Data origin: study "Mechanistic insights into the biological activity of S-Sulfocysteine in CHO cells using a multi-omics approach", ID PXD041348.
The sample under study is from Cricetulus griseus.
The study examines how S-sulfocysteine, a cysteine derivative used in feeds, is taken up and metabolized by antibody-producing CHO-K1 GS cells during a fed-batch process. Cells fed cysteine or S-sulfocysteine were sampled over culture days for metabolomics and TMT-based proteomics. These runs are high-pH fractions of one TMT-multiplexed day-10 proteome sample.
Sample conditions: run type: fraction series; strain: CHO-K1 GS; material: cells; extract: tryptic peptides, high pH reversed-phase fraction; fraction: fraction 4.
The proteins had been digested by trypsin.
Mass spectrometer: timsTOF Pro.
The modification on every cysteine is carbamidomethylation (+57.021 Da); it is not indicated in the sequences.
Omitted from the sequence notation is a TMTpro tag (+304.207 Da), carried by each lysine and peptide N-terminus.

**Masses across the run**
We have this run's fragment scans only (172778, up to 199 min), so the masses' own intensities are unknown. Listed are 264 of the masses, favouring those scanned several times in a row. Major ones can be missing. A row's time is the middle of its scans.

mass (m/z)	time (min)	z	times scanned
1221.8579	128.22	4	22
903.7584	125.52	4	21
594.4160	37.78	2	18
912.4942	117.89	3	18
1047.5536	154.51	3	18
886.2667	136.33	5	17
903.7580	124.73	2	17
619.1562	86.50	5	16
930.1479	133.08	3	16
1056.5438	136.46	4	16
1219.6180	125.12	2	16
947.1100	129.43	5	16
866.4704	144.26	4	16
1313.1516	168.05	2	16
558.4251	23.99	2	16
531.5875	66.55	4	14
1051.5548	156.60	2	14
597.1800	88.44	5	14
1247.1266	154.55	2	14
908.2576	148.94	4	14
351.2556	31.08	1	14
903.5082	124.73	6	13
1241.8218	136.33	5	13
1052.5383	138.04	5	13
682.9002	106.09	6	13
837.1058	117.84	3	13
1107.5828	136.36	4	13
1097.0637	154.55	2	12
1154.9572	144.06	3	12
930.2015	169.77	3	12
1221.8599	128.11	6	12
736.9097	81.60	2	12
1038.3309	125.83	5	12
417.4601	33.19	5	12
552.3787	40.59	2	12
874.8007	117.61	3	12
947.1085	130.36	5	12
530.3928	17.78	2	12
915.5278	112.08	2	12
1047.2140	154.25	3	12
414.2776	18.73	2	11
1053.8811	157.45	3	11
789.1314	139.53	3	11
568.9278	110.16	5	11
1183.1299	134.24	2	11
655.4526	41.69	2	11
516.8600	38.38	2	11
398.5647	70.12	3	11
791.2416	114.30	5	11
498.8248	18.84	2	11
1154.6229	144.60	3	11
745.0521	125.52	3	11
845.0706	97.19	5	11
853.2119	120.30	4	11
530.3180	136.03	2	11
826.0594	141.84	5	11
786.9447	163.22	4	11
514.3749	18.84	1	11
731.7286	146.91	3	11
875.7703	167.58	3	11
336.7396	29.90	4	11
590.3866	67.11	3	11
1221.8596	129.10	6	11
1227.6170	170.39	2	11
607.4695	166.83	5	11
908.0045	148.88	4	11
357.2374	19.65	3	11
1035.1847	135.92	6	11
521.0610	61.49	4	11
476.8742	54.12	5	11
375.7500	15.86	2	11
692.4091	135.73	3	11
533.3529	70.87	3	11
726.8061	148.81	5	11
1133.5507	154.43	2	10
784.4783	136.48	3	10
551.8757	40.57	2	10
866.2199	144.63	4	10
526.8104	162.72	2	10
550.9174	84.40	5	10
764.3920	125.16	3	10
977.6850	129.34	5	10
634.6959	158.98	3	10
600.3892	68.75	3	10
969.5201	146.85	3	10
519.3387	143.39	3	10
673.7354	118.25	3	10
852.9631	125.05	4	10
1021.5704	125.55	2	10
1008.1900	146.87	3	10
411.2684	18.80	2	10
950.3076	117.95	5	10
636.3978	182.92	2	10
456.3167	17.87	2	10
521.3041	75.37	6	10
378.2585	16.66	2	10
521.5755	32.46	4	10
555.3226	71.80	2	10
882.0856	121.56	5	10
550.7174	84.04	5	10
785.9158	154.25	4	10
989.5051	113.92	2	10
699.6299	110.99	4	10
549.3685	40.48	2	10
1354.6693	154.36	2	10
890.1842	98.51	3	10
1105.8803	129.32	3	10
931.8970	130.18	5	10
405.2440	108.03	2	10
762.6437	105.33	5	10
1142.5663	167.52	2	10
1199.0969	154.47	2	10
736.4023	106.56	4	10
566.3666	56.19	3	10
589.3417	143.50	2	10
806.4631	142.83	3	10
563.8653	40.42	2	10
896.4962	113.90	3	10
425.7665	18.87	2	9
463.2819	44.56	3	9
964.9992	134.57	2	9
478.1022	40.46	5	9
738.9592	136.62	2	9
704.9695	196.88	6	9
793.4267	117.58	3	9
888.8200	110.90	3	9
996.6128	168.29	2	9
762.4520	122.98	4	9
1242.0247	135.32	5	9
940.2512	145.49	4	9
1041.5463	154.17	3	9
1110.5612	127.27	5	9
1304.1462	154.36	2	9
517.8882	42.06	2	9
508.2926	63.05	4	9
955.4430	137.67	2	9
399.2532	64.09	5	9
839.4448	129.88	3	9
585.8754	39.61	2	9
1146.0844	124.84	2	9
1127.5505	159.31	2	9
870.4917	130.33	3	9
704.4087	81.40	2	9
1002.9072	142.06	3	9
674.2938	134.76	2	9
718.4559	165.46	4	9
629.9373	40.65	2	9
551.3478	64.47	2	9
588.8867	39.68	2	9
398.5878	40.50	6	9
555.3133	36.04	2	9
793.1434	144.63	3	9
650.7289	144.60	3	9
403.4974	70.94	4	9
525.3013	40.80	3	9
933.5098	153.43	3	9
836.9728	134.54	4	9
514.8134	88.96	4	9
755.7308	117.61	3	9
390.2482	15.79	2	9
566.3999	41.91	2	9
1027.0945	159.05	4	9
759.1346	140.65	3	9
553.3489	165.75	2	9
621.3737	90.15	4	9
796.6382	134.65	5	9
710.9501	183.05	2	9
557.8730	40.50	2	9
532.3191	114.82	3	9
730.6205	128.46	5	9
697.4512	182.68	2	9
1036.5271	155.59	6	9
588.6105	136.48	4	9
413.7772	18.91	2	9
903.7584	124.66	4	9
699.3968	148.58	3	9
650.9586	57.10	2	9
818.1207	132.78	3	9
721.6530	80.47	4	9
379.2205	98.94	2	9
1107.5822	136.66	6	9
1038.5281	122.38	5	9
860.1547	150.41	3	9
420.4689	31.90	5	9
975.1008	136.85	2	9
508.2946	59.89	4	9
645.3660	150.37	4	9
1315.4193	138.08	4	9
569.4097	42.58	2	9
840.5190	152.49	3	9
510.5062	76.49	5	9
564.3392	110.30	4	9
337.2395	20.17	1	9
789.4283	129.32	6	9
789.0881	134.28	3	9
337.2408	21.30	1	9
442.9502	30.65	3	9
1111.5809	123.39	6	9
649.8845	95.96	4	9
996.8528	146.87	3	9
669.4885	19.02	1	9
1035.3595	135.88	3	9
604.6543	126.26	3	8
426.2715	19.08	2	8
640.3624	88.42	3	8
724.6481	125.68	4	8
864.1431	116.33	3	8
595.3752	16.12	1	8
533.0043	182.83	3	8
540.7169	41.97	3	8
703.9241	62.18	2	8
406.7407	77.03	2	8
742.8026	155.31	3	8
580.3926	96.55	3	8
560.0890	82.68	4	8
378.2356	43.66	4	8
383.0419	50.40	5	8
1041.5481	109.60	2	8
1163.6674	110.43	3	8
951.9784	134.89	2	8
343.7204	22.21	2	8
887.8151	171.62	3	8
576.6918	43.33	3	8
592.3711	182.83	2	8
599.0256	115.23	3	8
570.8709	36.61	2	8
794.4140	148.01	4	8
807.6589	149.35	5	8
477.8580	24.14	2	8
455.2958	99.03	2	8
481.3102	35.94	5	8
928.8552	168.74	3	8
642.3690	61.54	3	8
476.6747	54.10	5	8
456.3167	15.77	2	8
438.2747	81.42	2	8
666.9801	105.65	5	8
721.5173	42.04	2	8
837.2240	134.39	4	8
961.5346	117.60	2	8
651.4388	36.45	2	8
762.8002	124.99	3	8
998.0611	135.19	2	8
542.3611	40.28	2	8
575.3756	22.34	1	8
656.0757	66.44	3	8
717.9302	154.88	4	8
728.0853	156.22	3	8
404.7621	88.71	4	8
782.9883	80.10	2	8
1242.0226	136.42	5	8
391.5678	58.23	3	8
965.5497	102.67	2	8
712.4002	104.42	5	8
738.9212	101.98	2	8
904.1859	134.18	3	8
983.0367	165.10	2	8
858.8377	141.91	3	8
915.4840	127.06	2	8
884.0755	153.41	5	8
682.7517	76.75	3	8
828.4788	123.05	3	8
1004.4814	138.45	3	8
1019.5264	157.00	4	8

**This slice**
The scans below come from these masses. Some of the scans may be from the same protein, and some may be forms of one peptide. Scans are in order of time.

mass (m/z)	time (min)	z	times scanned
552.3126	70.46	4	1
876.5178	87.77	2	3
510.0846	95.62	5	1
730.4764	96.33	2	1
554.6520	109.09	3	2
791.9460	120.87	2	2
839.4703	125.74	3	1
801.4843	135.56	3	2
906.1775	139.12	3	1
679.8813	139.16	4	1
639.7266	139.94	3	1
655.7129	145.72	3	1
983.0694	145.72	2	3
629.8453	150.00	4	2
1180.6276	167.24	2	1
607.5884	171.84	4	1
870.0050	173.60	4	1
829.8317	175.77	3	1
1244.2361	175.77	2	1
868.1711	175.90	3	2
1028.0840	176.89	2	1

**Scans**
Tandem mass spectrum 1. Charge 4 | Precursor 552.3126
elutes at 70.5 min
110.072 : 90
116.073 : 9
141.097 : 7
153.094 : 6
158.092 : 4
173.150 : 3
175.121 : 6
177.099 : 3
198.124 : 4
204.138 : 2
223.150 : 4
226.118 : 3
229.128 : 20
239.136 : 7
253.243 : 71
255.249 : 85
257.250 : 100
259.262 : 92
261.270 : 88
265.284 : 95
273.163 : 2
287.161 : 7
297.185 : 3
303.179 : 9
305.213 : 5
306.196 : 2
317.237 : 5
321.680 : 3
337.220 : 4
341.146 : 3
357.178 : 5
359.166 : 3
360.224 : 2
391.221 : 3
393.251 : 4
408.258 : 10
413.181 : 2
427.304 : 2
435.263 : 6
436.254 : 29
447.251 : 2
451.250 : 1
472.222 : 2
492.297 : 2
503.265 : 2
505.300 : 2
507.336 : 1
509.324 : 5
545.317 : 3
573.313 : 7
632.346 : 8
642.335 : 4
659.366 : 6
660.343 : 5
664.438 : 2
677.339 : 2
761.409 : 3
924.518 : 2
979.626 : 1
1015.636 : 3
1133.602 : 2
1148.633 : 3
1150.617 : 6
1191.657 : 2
Peak annotations:
y1 175.121
y3 664.438
y12+++ 545.317
b1 436.254
b2 573.313
b2++ 287.161
b3 660.343
b5++ 451.250
y1-NH3 158.092
y8-NH3 1191.657
b3-H2O 642.335
a1 408.258
a3 632.346
Imm-H 110.072
tag ion 305.213
Best candidate: MHSQIPQITSDGKR
Assignment confidence: 90%
Competing matches: none

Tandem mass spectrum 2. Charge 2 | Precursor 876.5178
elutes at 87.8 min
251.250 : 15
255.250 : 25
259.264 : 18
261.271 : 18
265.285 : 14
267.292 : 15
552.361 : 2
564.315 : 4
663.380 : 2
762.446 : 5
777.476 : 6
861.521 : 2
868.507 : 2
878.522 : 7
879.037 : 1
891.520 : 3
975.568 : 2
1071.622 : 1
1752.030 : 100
Peak annotations: no ion series assigned
Best candidate: not identified

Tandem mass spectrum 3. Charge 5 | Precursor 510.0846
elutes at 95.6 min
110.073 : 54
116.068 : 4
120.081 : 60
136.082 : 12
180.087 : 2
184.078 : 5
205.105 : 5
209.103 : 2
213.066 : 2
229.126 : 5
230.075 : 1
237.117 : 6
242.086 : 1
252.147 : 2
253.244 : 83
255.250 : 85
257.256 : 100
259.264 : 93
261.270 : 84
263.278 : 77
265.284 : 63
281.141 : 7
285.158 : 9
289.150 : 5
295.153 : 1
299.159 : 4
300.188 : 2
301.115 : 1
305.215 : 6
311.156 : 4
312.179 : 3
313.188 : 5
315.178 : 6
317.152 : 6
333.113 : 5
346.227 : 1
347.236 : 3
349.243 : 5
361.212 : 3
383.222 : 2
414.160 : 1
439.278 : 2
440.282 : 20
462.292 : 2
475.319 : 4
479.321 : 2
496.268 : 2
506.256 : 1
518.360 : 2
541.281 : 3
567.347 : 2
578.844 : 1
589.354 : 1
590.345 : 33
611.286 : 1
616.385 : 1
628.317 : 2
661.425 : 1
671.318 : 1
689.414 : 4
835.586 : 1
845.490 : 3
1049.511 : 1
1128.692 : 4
Peak annotations: no ion series assigned
Best candidate: unknown

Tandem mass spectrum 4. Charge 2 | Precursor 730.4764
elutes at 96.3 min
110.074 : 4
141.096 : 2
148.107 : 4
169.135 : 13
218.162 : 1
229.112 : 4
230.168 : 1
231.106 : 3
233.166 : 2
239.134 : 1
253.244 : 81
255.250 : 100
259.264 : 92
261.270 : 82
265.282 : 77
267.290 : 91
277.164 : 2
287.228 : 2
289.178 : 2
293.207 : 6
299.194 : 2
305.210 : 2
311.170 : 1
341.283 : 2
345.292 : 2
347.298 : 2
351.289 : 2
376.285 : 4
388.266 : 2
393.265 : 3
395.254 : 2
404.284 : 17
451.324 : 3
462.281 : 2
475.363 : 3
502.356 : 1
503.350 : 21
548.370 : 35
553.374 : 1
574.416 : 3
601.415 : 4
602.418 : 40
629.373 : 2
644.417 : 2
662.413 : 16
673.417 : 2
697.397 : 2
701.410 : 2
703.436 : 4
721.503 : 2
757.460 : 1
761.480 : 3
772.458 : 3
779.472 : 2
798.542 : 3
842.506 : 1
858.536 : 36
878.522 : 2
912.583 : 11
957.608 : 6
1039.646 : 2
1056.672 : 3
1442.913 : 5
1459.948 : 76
Peak annotations:
y1 451.324
y2 548.370
y3 662.413
y4 761.480
y5 858.536
y6 957.608
y7 1056.672
b1 404.284
b2 503.350
b3 602.418
b5 798.542
b6 912.583
y7-NH3 1039.646
a1 376.285
a2 475.363
a3 574.416
prec 1459.948
int. PVN 311.170
Best candidate: VVVPVNPK
Assignment confidence: 99%
Competing matches: none

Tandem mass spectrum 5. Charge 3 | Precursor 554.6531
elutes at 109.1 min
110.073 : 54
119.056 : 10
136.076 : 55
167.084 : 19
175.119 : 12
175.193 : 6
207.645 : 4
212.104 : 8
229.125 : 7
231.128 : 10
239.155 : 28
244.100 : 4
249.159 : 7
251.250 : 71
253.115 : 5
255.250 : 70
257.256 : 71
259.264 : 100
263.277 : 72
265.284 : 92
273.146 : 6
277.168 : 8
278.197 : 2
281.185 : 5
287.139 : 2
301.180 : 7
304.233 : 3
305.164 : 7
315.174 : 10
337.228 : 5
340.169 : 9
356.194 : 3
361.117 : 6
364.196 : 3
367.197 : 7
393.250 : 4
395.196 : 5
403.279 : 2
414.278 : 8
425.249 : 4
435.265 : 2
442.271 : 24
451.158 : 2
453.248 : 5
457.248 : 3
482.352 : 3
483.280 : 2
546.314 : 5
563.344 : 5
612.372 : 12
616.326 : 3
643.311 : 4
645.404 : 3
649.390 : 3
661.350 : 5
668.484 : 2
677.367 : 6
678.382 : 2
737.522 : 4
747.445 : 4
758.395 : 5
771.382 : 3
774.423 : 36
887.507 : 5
Peak annotations:
y1 175.119
y3 435.265
y5 677.367
y6 774.423
y7 887.507
b1 442.271
b3 612.372
y2-NH3 305.164
a1 414.278
int. NQL 356.194
Imm-H 110.073
Imm-Y 136.076
Best candidate: HLGYLPNQLFR
Assignment confidence: 70%
Competing matches: none

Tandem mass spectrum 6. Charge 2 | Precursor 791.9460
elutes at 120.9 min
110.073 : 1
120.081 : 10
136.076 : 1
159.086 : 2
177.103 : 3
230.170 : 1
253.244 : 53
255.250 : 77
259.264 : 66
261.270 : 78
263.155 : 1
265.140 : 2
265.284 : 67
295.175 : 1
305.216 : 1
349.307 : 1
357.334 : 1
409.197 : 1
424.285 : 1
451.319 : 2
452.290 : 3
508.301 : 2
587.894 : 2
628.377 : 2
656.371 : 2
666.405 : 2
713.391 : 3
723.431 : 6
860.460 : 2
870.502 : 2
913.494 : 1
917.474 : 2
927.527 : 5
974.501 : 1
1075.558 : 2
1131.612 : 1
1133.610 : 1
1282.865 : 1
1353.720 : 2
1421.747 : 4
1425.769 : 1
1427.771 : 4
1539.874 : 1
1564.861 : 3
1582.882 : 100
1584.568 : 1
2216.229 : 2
Peak annotations:
y1 451.319
y4 666.405
y5 723.431
y6 870.502
y7 927.527
y9 1131.612
b1 452.290
b3 656.371
b4 713.391
b5 860.460
b6 917.474
b7 974.501
b8 1075.558
a1 424.285
a3 628.377
prec 1582.882
Imm-F 120.081
tag ion 305.216
Best candidate: FGFGFGGTGK
Assignment confidence: 90%
Competing matches: none

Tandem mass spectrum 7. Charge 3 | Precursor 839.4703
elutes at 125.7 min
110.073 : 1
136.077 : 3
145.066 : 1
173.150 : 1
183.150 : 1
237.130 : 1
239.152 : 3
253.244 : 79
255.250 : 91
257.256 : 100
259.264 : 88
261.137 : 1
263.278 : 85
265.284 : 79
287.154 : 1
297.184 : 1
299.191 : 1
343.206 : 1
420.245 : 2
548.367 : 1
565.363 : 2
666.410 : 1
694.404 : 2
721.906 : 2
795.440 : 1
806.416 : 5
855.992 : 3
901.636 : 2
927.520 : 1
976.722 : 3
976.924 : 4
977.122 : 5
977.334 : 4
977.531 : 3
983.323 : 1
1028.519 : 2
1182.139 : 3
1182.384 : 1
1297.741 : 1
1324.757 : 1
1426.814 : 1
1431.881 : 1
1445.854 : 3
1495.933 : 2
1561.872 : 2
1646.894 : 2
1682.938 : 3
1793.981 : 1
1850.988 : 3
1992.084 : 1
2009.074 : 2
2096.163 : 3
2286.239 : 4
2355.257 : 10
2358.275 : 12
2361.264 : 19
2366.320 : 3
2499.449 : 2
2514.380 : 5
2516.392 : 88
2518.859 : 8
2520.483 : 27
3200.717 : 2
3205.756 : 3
Relative to scan 6, the neutral mass is about 933.51 Da heavier. The peaks in common include that scan's y4 and y7. Moved by the same mass: scan 6's b4 to 1646.894 (b10 here), b5 to 1793.981 (b11 here), b6 to 1850.988 (b12 here), b8 to 2009.074 (b14 here).
Peak annotations:
y4 666.410
y7 927.520
y11++ 855.992
b1 420.245
b5 806.416
b8++ 721.906
b9++ 795.440
b10 1646.894
b11 1793.981
b12 1850.988
b14 2009.074
prec 2516.392
Best candidate: DLGTDKFGFGFGGTGK
Assignment confidence: 80%
Competing matches: none

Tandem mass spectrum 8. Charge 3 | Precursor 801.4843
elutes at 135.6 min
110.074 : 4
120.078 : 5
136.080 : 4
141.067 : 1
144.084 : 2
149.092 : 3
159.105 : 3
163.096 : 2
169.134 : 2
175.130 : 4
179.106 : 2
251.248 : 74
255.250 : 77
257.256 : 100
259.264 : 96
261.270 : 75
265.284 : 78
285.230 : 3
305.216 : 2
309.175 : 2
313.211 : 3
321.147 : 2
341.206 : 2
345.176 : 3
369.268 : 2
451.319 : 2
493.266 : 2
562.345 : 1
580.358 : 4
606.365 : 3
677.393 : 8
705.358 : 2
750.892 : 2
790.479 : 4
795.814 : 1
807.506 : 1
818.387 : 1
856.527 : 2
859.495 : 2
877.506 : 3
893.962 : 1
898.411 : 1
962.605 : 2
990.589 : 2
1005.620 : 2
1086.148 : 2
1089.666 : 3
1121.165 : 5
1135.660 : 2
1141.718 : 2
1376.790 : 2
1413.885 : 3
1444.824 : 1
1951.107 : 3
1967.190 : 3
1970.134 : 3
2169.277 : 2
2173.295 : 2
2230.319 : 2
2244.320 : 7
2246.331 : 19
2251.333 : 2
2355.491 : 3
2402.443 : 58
Peak annotations:
y1 451.319
y2 580.358
y4 1141.718
y13 1967.190
b2 493.266
b3 606.365
b4 677.393
b5 790.479
b6 877.506
b7 990.589
b8 1089.666
y2-H2O 562.345
b6-H2O 859.495
prec-NH3+++ 795.814
prec 2402.443
Best candidate: MGLAISLVATEKEK
Assignment confidence: 90%
Competing matches: none

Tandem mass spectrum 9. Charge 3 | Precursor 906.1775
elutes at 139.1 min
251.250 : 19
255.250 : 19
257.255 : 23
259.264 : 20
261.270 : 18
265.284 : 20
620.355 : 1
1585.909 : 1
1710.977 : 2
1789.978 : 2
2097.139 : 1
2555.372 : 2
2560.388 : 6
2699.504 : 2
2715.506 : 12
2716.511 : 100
Peak annotations:
y11 1710.977
y15 2097.139
b3 620.355
b9 1585.909
b11 1789.978
prec 2716.511
Best candidate: SLDLGTDKFGFGFGGTGK
Assignment confidence: 60%
Competing matches: none

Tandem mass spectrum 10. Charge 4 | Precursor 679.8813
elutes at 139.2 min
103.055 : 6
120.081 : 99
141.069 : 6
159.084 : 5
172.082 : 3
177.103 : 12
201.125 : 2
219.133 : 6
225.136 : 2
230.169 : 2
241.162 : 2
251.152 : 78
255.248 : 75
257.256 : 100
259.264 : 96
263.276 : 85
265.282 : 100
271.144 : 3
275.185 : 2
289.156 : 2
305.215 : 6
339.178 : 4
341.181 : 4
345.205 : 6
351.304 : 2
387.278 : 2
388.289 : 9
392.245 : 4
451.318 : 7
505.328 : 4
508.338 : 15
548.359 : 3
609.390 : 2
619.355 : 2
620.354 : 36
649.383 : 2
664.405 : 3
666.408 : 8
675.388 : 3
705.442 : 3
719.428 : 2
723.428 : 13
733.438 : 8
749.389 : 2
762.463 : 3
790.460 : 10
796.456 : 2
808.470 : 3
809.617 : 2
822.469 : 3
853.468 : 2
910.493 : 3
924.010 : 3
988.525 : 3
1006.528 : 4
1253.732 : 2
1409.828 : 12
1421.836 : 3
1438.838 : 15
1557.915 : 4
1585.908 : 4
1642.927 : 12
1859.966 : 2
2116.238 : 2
Compared with scan 6, this peptide measures about 1133.62 Da heavier. Recurring here: scan 6's y1, y4 and y5. Shifted by that mass: scan 6's b1 to 1585.908 (b9 here).
Peak annotations:
y1 451.318
y2 508.338
y3 609.390
y4 666.408
y5 723.428
b1 392.245
b2 505.328
b3 620.354
b4 733.438
b5 790.460
b7 1006.528
b8 1438.838
b9 1585.908
b10 1642.927
b12++ 924.010
y4-NH3 649.383
y6-NH3 853.468
y7-NH3 910.493
b7-H2O 988.525
a4 705.442
a5 762.463
a9 1557.915
Imm-F 120.081
tag ion 305.215
Best candidate: SLDLGTDKFGFGFGGTGK
Assignment confidence: 99%
Competing matches: none

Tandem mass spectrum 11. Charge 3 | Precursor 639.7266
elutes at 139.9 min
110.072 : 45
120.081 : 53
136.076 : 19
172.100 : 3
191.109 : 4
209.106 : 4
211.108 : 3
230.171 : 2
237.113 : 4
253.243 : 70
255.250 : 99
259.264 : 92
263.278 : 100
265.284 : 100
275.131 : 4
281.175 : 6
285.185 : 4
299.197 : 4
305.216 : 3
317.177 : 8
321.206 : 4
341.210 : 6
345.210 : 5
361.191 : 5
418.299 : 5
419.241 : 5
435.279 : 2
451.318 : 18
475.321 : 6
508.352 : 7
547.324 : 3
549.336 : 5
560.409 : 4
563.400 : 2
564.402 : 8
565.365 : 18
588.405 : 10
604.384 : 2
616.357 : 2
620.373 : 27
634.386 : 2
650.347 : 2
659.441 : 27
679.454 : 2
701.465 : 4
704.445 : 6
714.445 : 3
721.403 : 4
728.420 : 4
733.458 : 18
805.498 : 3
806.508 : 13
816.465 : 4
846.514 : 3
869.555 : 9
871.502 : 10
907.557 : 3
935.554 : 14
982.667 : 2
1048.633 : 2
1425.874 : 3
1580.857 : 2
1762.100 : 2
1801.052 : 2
Peak annotations:
y1 451.318
y2 564.402
y3 701.465
y5 869.555
y5++ 435.279
b1 418.299
b2 475.321
b3 588.405
b4 659.441
b5 806.508
b6 935.554
b7 1048.633
a3 560.409
a6 907.557
int. IPAH 419.241
Imm-H 110.072
Imm-F 120.081
tag ion 305.216
Best candidate: LGLAFEIPAHIK
Assignment confidence: 90%
Competing matches: none

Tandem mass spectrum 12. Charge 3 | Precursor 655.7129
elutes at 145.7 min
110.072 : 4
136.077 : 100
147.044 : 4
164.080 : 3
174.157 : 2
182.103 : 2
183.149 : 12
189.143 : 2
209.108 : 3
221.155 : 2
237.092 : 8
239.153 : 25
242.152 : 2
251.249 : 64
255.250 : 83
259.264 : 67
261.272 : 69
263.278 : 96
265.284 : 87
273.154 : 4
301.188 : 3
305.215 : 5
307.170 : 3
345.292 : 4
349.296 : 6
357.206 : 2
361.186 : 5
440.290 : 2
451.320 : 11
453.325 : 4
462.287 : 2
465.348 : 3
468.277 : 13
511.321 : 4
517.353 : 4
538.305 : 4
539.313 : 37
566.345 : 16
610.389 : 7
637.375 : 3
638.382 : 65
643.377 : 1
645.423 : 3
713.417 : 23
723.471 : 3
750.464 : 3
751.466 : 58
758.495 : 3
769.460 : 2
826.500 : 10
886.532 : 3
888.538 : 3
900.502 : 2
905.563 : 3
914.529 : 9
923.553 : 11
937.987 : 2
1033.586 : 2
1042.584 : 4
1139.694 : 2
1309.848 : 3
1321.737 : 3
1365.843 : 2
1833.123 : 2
Peak annotations:
y1 451.320
y2 566.345
y3 713.417
y3++ 357.206
y4 826.500
y5 923.553
b1 468.277
b2 539.313
b3 638.382
b4 751.466
b5 914.529
b6 1042.584
y6-H2O 1033.586
a2 511.321
a3 610.389
a4 723.471
a5 886.532
Imm-Y 136.077
tag ion 305.215
Best candidate: YAVLYQPLFDK
Assignment confidence: 99%
Competing matches: none

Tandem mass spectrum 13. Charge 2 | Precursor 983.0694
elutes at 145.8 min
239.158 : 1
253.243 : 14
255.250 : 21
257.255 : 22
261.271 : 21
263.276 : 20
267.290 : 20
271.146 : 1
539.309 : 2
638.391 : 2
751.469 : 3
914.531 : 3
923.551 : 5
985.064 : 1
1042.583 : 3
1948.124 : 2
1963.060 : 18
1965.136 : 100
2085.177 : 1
The same neutral mass as scan 12, in a different charge state and at about the same time. Recurring here: scan 12's b2, b3, b4, b5, b6 and y5.
Peak annotations:
y5 923.551
b2 539.309
b3 638.391
b4 751.469
b5 914.531
b6 1042.583
prec 1965.136
Best candidate: YAVLYQPLFDK
Assignment confidence: 90%
Competing matches: none

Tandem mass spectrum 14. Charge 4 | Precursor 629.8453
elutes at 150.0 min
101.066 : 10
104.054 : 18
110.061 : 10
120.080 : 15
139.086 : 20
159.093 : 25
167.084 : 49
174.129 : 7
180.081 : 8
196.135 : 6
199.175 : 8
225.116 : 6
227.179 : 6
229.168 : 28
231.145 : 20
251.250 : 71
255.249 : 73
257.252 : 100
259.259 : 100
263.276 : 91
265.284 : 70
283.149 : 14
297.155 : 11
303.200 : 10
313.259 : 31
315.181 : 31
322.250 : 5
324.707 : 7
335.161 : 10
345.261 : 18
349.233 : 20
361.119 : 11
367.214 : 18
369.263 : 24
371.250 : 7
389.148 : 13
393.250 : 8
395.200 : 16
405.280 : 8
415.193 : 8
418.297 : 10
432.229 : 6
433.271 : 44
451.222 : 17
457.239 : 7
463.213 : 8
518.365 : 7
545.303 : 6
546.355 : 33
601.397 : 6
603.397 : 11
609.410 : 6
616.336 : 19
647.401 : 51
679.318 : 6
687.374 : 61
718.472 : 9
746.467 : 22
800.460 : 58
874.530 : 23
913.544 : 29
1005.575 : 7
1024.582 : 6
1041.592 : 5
Peak annotations:
y4 545.303
y5 616.336
y6 687.374
y7 800.460
y8 913.544
y9 1041.592
b1 433.271
b2 546.355
b3 647.401
b4 746.467
b5 874.530
b6 1005.575
y3-NH3 415.193
y9-NH3 1024.582
a1 405.280
a2 518.365
a4 718.472
Imm-M 104.054
Best candidate: QLTVQMMQNPQILAALQER
Assignment confidence: 99%
Competing matches: none

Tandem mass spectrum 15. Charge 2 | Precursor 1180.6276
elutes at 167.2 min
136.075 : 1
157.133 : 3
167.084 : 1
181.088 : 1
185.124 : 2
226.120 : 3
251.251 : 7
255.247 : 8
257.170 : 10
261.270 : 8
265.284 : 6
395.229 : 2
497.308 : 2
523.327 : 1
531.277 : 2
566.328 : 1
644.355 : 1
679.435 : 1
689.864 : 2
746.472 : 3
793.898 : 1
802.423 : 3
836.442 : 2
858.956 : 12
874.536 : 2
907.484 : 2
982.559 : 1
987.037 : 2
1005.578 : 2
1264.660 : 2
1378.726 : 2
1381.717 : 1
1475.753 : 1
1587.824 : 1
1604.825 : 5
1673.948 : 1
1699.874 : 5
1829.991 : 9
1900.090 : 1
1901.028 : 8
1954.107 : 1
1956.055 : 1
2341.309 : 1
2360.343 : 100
Against scan 14, this peptide measures about 156.11 Da lighter. The peaks in common include scan 14's b4, b5 and b6. Moved by the same mass: that scan's y7 to 644.355 (y6 here).
Peak annotations:
y5 531.277
y6 644.355
y9 982.559
b4 746.472
b5 874.536
b6 1005.578
b8 1264.660
b9 1378.726
b10 1475.753
b13 1829.991
b14 1901.028
b12-NH3 1699.874
Best candidate: QLTVQMMQNPQILAALQE
Assignment confidence: 99%
Competing matches: none

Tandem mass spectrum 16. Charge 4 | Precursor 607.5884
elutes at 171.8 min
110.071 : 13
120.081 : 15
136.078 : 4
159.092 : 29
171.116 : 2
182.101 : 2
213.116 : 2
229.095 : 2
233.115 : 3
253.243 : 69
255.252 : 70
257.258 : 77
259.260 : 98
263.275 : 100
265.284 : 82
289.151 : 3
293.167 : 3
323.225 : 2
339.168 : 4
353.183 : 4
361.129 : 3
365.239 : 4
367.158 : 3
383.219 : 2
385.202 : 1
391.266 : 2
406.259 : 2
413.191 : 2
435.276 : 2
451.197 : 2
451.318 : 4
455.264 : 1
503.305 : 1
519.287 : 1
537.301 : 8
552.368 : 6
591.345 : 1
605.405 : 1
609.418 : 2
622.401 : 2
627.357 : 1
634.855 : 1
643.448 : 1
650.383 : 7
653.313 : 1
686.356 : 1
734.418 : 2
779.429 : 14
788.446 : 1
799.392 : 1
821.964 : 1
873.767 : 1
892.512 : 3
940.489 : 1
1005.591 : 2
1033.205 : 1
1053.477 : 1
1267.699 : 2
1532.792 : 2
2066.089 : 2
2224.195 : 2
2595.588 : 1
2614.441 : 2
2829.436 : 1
Peak annotations: no ion series assigned
Best candidate: no peptide assigned

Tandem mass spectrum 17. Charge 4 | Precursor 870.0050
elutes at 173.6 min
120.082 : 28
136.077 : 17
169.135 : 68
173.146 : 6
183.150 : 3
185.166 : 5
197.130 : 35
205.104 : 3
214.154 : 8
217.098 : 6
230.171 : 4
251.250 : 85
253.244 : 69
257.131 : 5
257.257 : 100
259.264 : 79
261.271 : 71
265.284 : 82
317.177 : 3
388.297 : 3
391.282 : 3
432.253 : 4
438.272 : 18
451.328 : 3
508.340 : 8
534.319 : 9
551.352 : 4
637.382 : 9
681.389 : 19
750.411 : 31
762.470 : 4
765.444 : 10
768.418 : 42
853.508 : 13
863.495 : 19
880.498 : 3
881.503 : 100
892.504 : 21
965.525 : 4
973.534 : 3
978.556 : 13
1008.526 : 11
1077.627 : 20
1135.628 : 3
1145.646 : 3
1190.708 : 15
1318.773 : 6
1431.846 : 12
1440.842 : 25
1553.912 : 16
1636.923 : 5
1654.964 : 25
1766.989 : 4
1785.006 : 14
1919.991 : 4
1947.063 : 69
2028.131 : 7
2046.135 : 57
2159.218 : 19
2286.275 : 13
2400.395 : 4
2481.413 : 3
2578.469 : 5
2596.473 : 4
Peak annotations:
y2 508.340
y3 637.382
y4 765.444
y6 1008.526
y8 1553.912
y9 1654.964
y10++ 892.504
y11 1947.063
y12 2046.135
y13 2159.218
y17 2596.473
b3 534.319
b4 681.389
b5 768.418
b6 881.503
b7 978.556
b8 1077.627
b9 1190.708
b10 1318.773
b11 1431.846
y10-NH3 1766.989
y11-NH3++ 965.525
y12-H2O 2028.131
y14-NH3++ 1135.628
y16-H2O 2481.413
y17-H2O 2578.469
b5-H2O 750.411
b6-H2O 863.495
a6 853.508
int. PV-CO 169.135
int. PV 197.130
int. PVIQ 438.272
int. PVIQI 551.352
int. TLKD 762.470
Imm-F 120.082
Imm-Y 136.077
Best candidate: TGAFSIPVIQIVYETLKDQQEGK
Assignment confidence: 99%
Competing matches: none

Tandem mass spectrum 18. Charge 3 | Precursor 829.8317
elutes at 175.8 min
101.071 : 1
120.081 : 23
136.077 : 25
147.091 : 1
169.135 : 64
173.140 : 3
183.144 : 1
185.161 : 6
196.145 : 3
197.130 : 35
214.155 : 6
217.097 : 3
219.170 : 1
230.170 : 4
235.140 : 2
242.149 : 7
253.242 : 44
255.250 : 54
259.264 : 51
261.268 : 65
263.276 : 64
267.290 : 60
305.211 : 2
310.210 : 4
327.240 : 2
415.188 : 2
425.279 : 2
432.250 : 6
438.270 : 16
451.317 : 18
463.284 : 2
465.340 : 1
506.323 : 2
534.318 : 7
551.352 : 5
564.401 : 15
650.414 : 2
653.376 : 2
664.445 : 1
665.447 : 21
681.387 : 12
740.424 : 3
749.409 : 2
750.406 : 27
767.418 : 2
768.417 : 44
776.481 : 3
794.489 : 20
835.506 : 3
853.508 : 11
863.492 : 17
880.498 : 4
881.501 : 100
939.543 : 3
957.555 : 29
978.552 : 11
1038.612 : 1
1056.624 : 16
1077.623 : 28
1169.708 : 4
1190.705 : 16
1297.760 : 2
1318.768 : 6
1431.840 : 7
Against scan 17, the neutral mass is about 989.52 Da lighter. Recurring here: that scan's b4, b5, b6, b7, b8, b9, b10 and b11. Shifted by that mass: that scan's y8 to 564.401 (y2 here), y9 to 665.447 (y3 here), y11 to 957.555 (y5 here), y12 to 1056.624 (y6 here), y13 to 1169.708 (y7 here).
Peak annotations:
y1 451.317
y2 564.401
y3 665.447
y4 794.489
y5 957.555
y6 1056.624
y7 1169.708
y8 1297.760
b2 463.284
b3 534.318
b4 681.387
b5 768.417
b6 881.501
b7 978.552
b8 1077.623
b9 1190.705
b10 1318.768
b11 1431.840
y4-H2O 776.481
y5-H2O 939.543
y6-H2O 1038.612
b5-H2O 750.406
b6-H2O 863.492
a3 506.323
a5 740.424
a6 853.508
int. IQ-CO 214.155
int. IQ 242.149
int. IPV 310.210
int. PVIQ 438.270
int. PVIQI 551.352
Imm-Q 101.071
Imm-F 120.081
Imm-Y 136.077
tag ion 305.211
Best candidate: TGAFSIPVIQIVYETLK
Assignment confidence: 99%
Competing matches: none

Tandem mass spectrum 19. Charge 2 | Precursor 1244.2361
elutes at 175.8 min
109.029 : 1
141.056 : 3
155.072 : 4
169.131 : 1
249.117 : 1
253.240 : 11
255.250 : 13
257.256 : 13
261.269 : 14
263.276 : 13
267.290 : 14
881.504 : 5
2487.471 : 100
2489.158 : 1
Peak annotations:
b6 881.504
prec 2487.471
Best candidate: TGAFSIPVIQIVYETLK
Assignment confidence: 60%
Competing matches: none

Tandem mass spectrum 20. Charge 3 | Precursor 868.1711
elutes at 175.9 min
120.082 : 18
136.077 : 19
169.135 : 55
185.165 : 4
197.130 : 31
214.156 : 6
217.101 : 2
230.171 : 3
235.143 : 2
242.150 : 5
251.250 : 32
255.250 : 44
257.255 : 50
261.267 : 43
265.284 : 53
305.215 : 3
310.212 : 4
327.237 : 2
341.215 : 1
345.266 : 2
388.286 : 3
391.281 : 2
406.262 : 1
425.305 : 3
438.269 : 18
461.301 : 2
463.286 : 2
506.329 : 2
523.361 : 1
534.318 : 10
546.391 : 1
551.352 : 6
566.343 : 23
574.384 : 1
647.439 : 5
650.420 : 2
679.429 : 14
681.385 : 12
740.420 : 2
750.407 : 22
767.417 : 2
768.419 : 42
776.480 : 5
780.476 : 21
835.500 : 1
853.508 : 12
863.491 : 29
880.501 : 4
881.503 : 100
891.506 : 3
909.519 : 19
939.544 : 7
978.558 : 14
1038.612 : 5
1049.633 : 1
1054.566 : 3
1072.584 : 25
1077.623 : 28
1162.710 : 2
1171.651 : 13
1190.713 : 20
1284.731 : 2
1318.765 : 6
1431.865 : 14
Relative to scan 18, the neutral mass is about 115.02 Da heavier. The peaks in common include that scan's b4, b5, b6, b7, b8, b9, b10 and b11. Shifted by that mass: scan 18's y1 to 566.343 (y2 here), y2 to 679.429 (y3 here), y3 to 780.476 (y4 here), y4 to 909.519 (y5 here), y5 to 1072.584 (y6 here).
Peak annotations:
y2 566.343
y3 679.429
y4 780.476
y5 909.519
y6 1072.584
y7 1171.651
y8 1284.731
b1 406.262
b2 463.286
b3 534.318
b4 681.385
b5 768.419
b6 881.503
b7 978.558
b8 1077.623
b9 1190.713
b10 1318.765
b11 1431.865
y5-H2O 891.506
y6-H2O 1054.566
b5-H2O 750.407
b6-H2O 863.491
a3 506.329
a5 740.420
a6 853.508
a8 1049.633
a9 1162.710
int. PV-CO 169.135
int. PV 197.130
int. IQ-CO 214.156
int. IQ 242.150
int. IPV 310.212
int. VIQ 341.215
int. PVIQ 438.269
int. LK 546.391
int. PVIQI 551.352
int. TLK 647.439
int. PVIQIV 650.420
int. ETLK 776.480
Imm-F 120.082
Imm-Y 136.077
tag ion 305.215
Best candidate: TGAFSIPVIQIVYETLKD
Assignment confidence: 99%
Competing matches: none

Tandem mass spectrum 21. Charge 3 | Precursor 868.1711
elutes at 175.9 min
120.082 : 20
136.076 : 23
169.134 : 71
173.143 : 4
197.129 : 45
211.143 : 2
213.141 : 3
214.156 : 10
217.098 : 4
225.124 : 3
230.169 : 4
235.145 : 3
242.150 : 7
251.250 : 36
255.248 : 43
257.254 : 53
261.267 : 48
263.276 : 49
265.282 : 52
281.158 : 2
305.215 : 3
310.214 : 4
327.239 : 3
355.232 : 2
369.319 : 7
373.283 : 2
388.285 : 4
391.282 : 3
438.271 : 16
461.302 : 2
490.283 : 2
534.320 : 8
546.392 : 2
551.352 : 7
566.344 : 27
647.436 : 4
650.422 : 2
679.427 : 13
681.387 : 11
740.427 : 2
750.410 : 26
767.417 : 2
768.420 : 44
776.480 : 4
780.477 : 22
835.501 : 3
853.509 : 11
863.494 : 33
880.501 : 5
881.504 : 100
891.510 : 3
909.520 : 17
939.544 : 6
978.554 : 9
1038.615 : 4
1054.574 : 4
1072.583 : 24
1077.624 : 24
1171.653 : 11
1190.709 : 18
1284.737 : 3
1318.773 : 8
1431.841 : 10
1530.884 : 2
The same precursor as scan 20 and at about the same time. The peaks in common include scan 20's b11, y2, y3, y4, y5, y6, y7 and y8.
Peak annotations:
y2 566.344
y3 679.427
y4 780.477
y5 909.520
y6 1072.583
y7 1171.653
y8 1284.737
b3 534.320
b4 681.387
b5 768.420
b6 881.504
b7 978.554
b8 1077.624
b9 1190.709
b10 1318.773
b11 1431.841
y5-H2O 891.510
y6-H2O 1054.574
b5-H2O 750.410
b6-H2O 863.494
a5 740.427
a6 853.509
int. PV-CO 169.134
int. PV 197.129
int. IP 211.143
int. IQ-CO 214.156
int. IQ 242.150
int. IPV 310.214
int. IQI 355.232
int. PVIQ 438.271
int. LK 546.392
int. PVIQI 551.352
int. TLK 647.436
int. PVIQIV 650.422
int. ETLK 776.480
Imm-F 120.082
Imm-Y 136.076
tag ion 305.215
Best candidate: TGAFSIPVIQIVYETLKD
Assignment confidence: 99%
Competing matches: none

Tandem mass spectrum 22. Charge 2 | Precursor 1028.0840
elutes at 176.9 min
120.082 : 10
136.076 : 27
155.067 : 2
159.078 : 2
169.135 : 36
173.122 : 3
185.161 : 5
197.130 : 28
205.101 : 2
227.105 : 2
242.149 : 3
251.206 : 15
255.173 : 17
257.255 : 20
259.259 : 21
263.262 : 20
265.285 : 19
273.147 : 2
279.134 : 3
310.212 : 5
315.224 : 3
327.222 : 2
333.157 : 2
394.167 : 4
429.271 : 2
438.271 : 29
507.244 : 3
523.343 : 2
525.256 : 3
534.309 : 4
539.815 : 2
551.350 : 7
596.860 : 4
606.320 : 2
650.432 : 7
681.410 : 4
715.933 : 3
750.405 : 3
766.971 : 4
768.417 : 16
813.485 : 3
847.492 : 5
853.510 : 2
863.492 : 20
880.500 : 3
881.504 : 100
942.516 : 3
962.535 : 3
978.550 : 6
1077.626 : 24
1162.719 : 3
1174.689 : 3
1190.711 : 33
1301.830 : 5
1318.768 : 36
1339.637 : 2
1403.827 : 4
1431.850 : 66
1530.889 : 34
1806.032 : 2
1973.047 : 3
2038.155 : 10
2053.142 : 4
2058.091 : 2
Relative to scan 18, the neutral mass is about 432.32 Da lighter. Recurring here: scan 18's b5, b6, b7, b8, b9, b10 and b11.
Peak annotations:
y4 525.256
b5 768.417
b6 881.504
b7 978.550
b8 1077.626
b9 1190.711
b10 1318.768
b11 1431.850
y4-H2O 507.244
b5-H2O 750.405
b6-H2O 863.492
a6 853.510
a9 1162.719
int. PV-CO 169.135
int. PV 197.130
int. IQ 242.149
int. IPV 310.212
int. PVIQ 438.271
Imm-F 120.082
Imm-Y 136.076
Best candidate: TGAFSIPVIQIVYETL
Assignment confidence: 99%
Competing matches: none

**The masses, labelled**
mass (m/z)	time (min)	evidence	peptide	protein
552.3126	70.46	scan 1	MHSQIPQITSDGKR	Ddx1
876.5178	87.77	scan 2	unassigned	-
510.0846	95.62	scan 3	unassigned	-
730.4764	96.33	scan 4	VVVPVNPK	Ddx1
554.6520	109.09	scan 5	HLGYLPNQLFR (uncertain)	Ddx1, if the peptide is right
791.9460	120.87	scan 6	FGFGFGGTGK	Ddx1
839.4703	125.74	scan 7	DLGTDKFGFGFGGTGK (uncertain)	Ddx1, if the peptide is right
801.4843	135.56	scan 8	MGLAISLVATEKEK	Ddx1
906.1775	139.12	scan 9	SLDLGTDKFGFGFGGTGK (uncertain)	Ddx1, if the peptide is right
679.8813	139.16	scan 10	SLDLGTDKFGFGFGGTGK	Ddx1
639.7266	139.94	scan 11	LGLAFEIPAHIK	Ddx1
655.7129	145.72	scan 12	YAVLYQPLFDK	Nucleosome assembly protein 1-like 1 isoform 1 (A0A061IHW7)
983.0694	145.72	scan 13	YAVLYQPLFDK	Nucleosome assembly protein 1-like 1 isoform 1 (A0A061IHW7)
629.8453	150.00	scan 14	QLTVQMMQNPQILAALQER	Nucleosome assembly protein 1-like 1 isoform 1 (A0A061IHW7)
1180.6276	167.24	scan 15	QLTVQMMQNPQILAALQE	Nucleosome assembly protein 1-like 1 isoform 1 (A0A061IHW7)
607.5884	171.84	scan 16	unassigned	-
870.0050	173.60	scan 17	TGAFSIPVIQIVYETLKDQQEGK	Ddx1
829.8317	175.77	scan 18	TGAFSIPVIQIVYETLK	Ddx1
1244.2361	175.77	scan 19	TGAFSIPVIQIVYETLK (uncertain)	Ddx1, if the peptide is right
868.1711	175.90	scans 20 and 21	TGAFSIPVIQIVYETLKD	Ddx1
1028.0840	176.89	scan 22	TGAFSIPVIQIVYETL	Ddx1

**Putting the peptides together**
- Scans 1, 4, 6, 8, 10, 11, 17, 18, 20, 21 and 22: 10 peptides of ATP-dependent RNA helicase (Ddx1, A0A8C2M6G7). These scans cover residues 53-75, 155-172, 212-223, 387-400, 444-451 and 612-625 of its 740 residues. Scans 5, 7, 9 and 19 may belong here too.
- Scans 12, 13, 14 and 15: 3 peptides of Nucleosome assembly protein 1-like 1 isoform 1 (H671_1g2981, A0A061IHW7). These scans cover residues 78-96 and 147-157 of its 569 residues.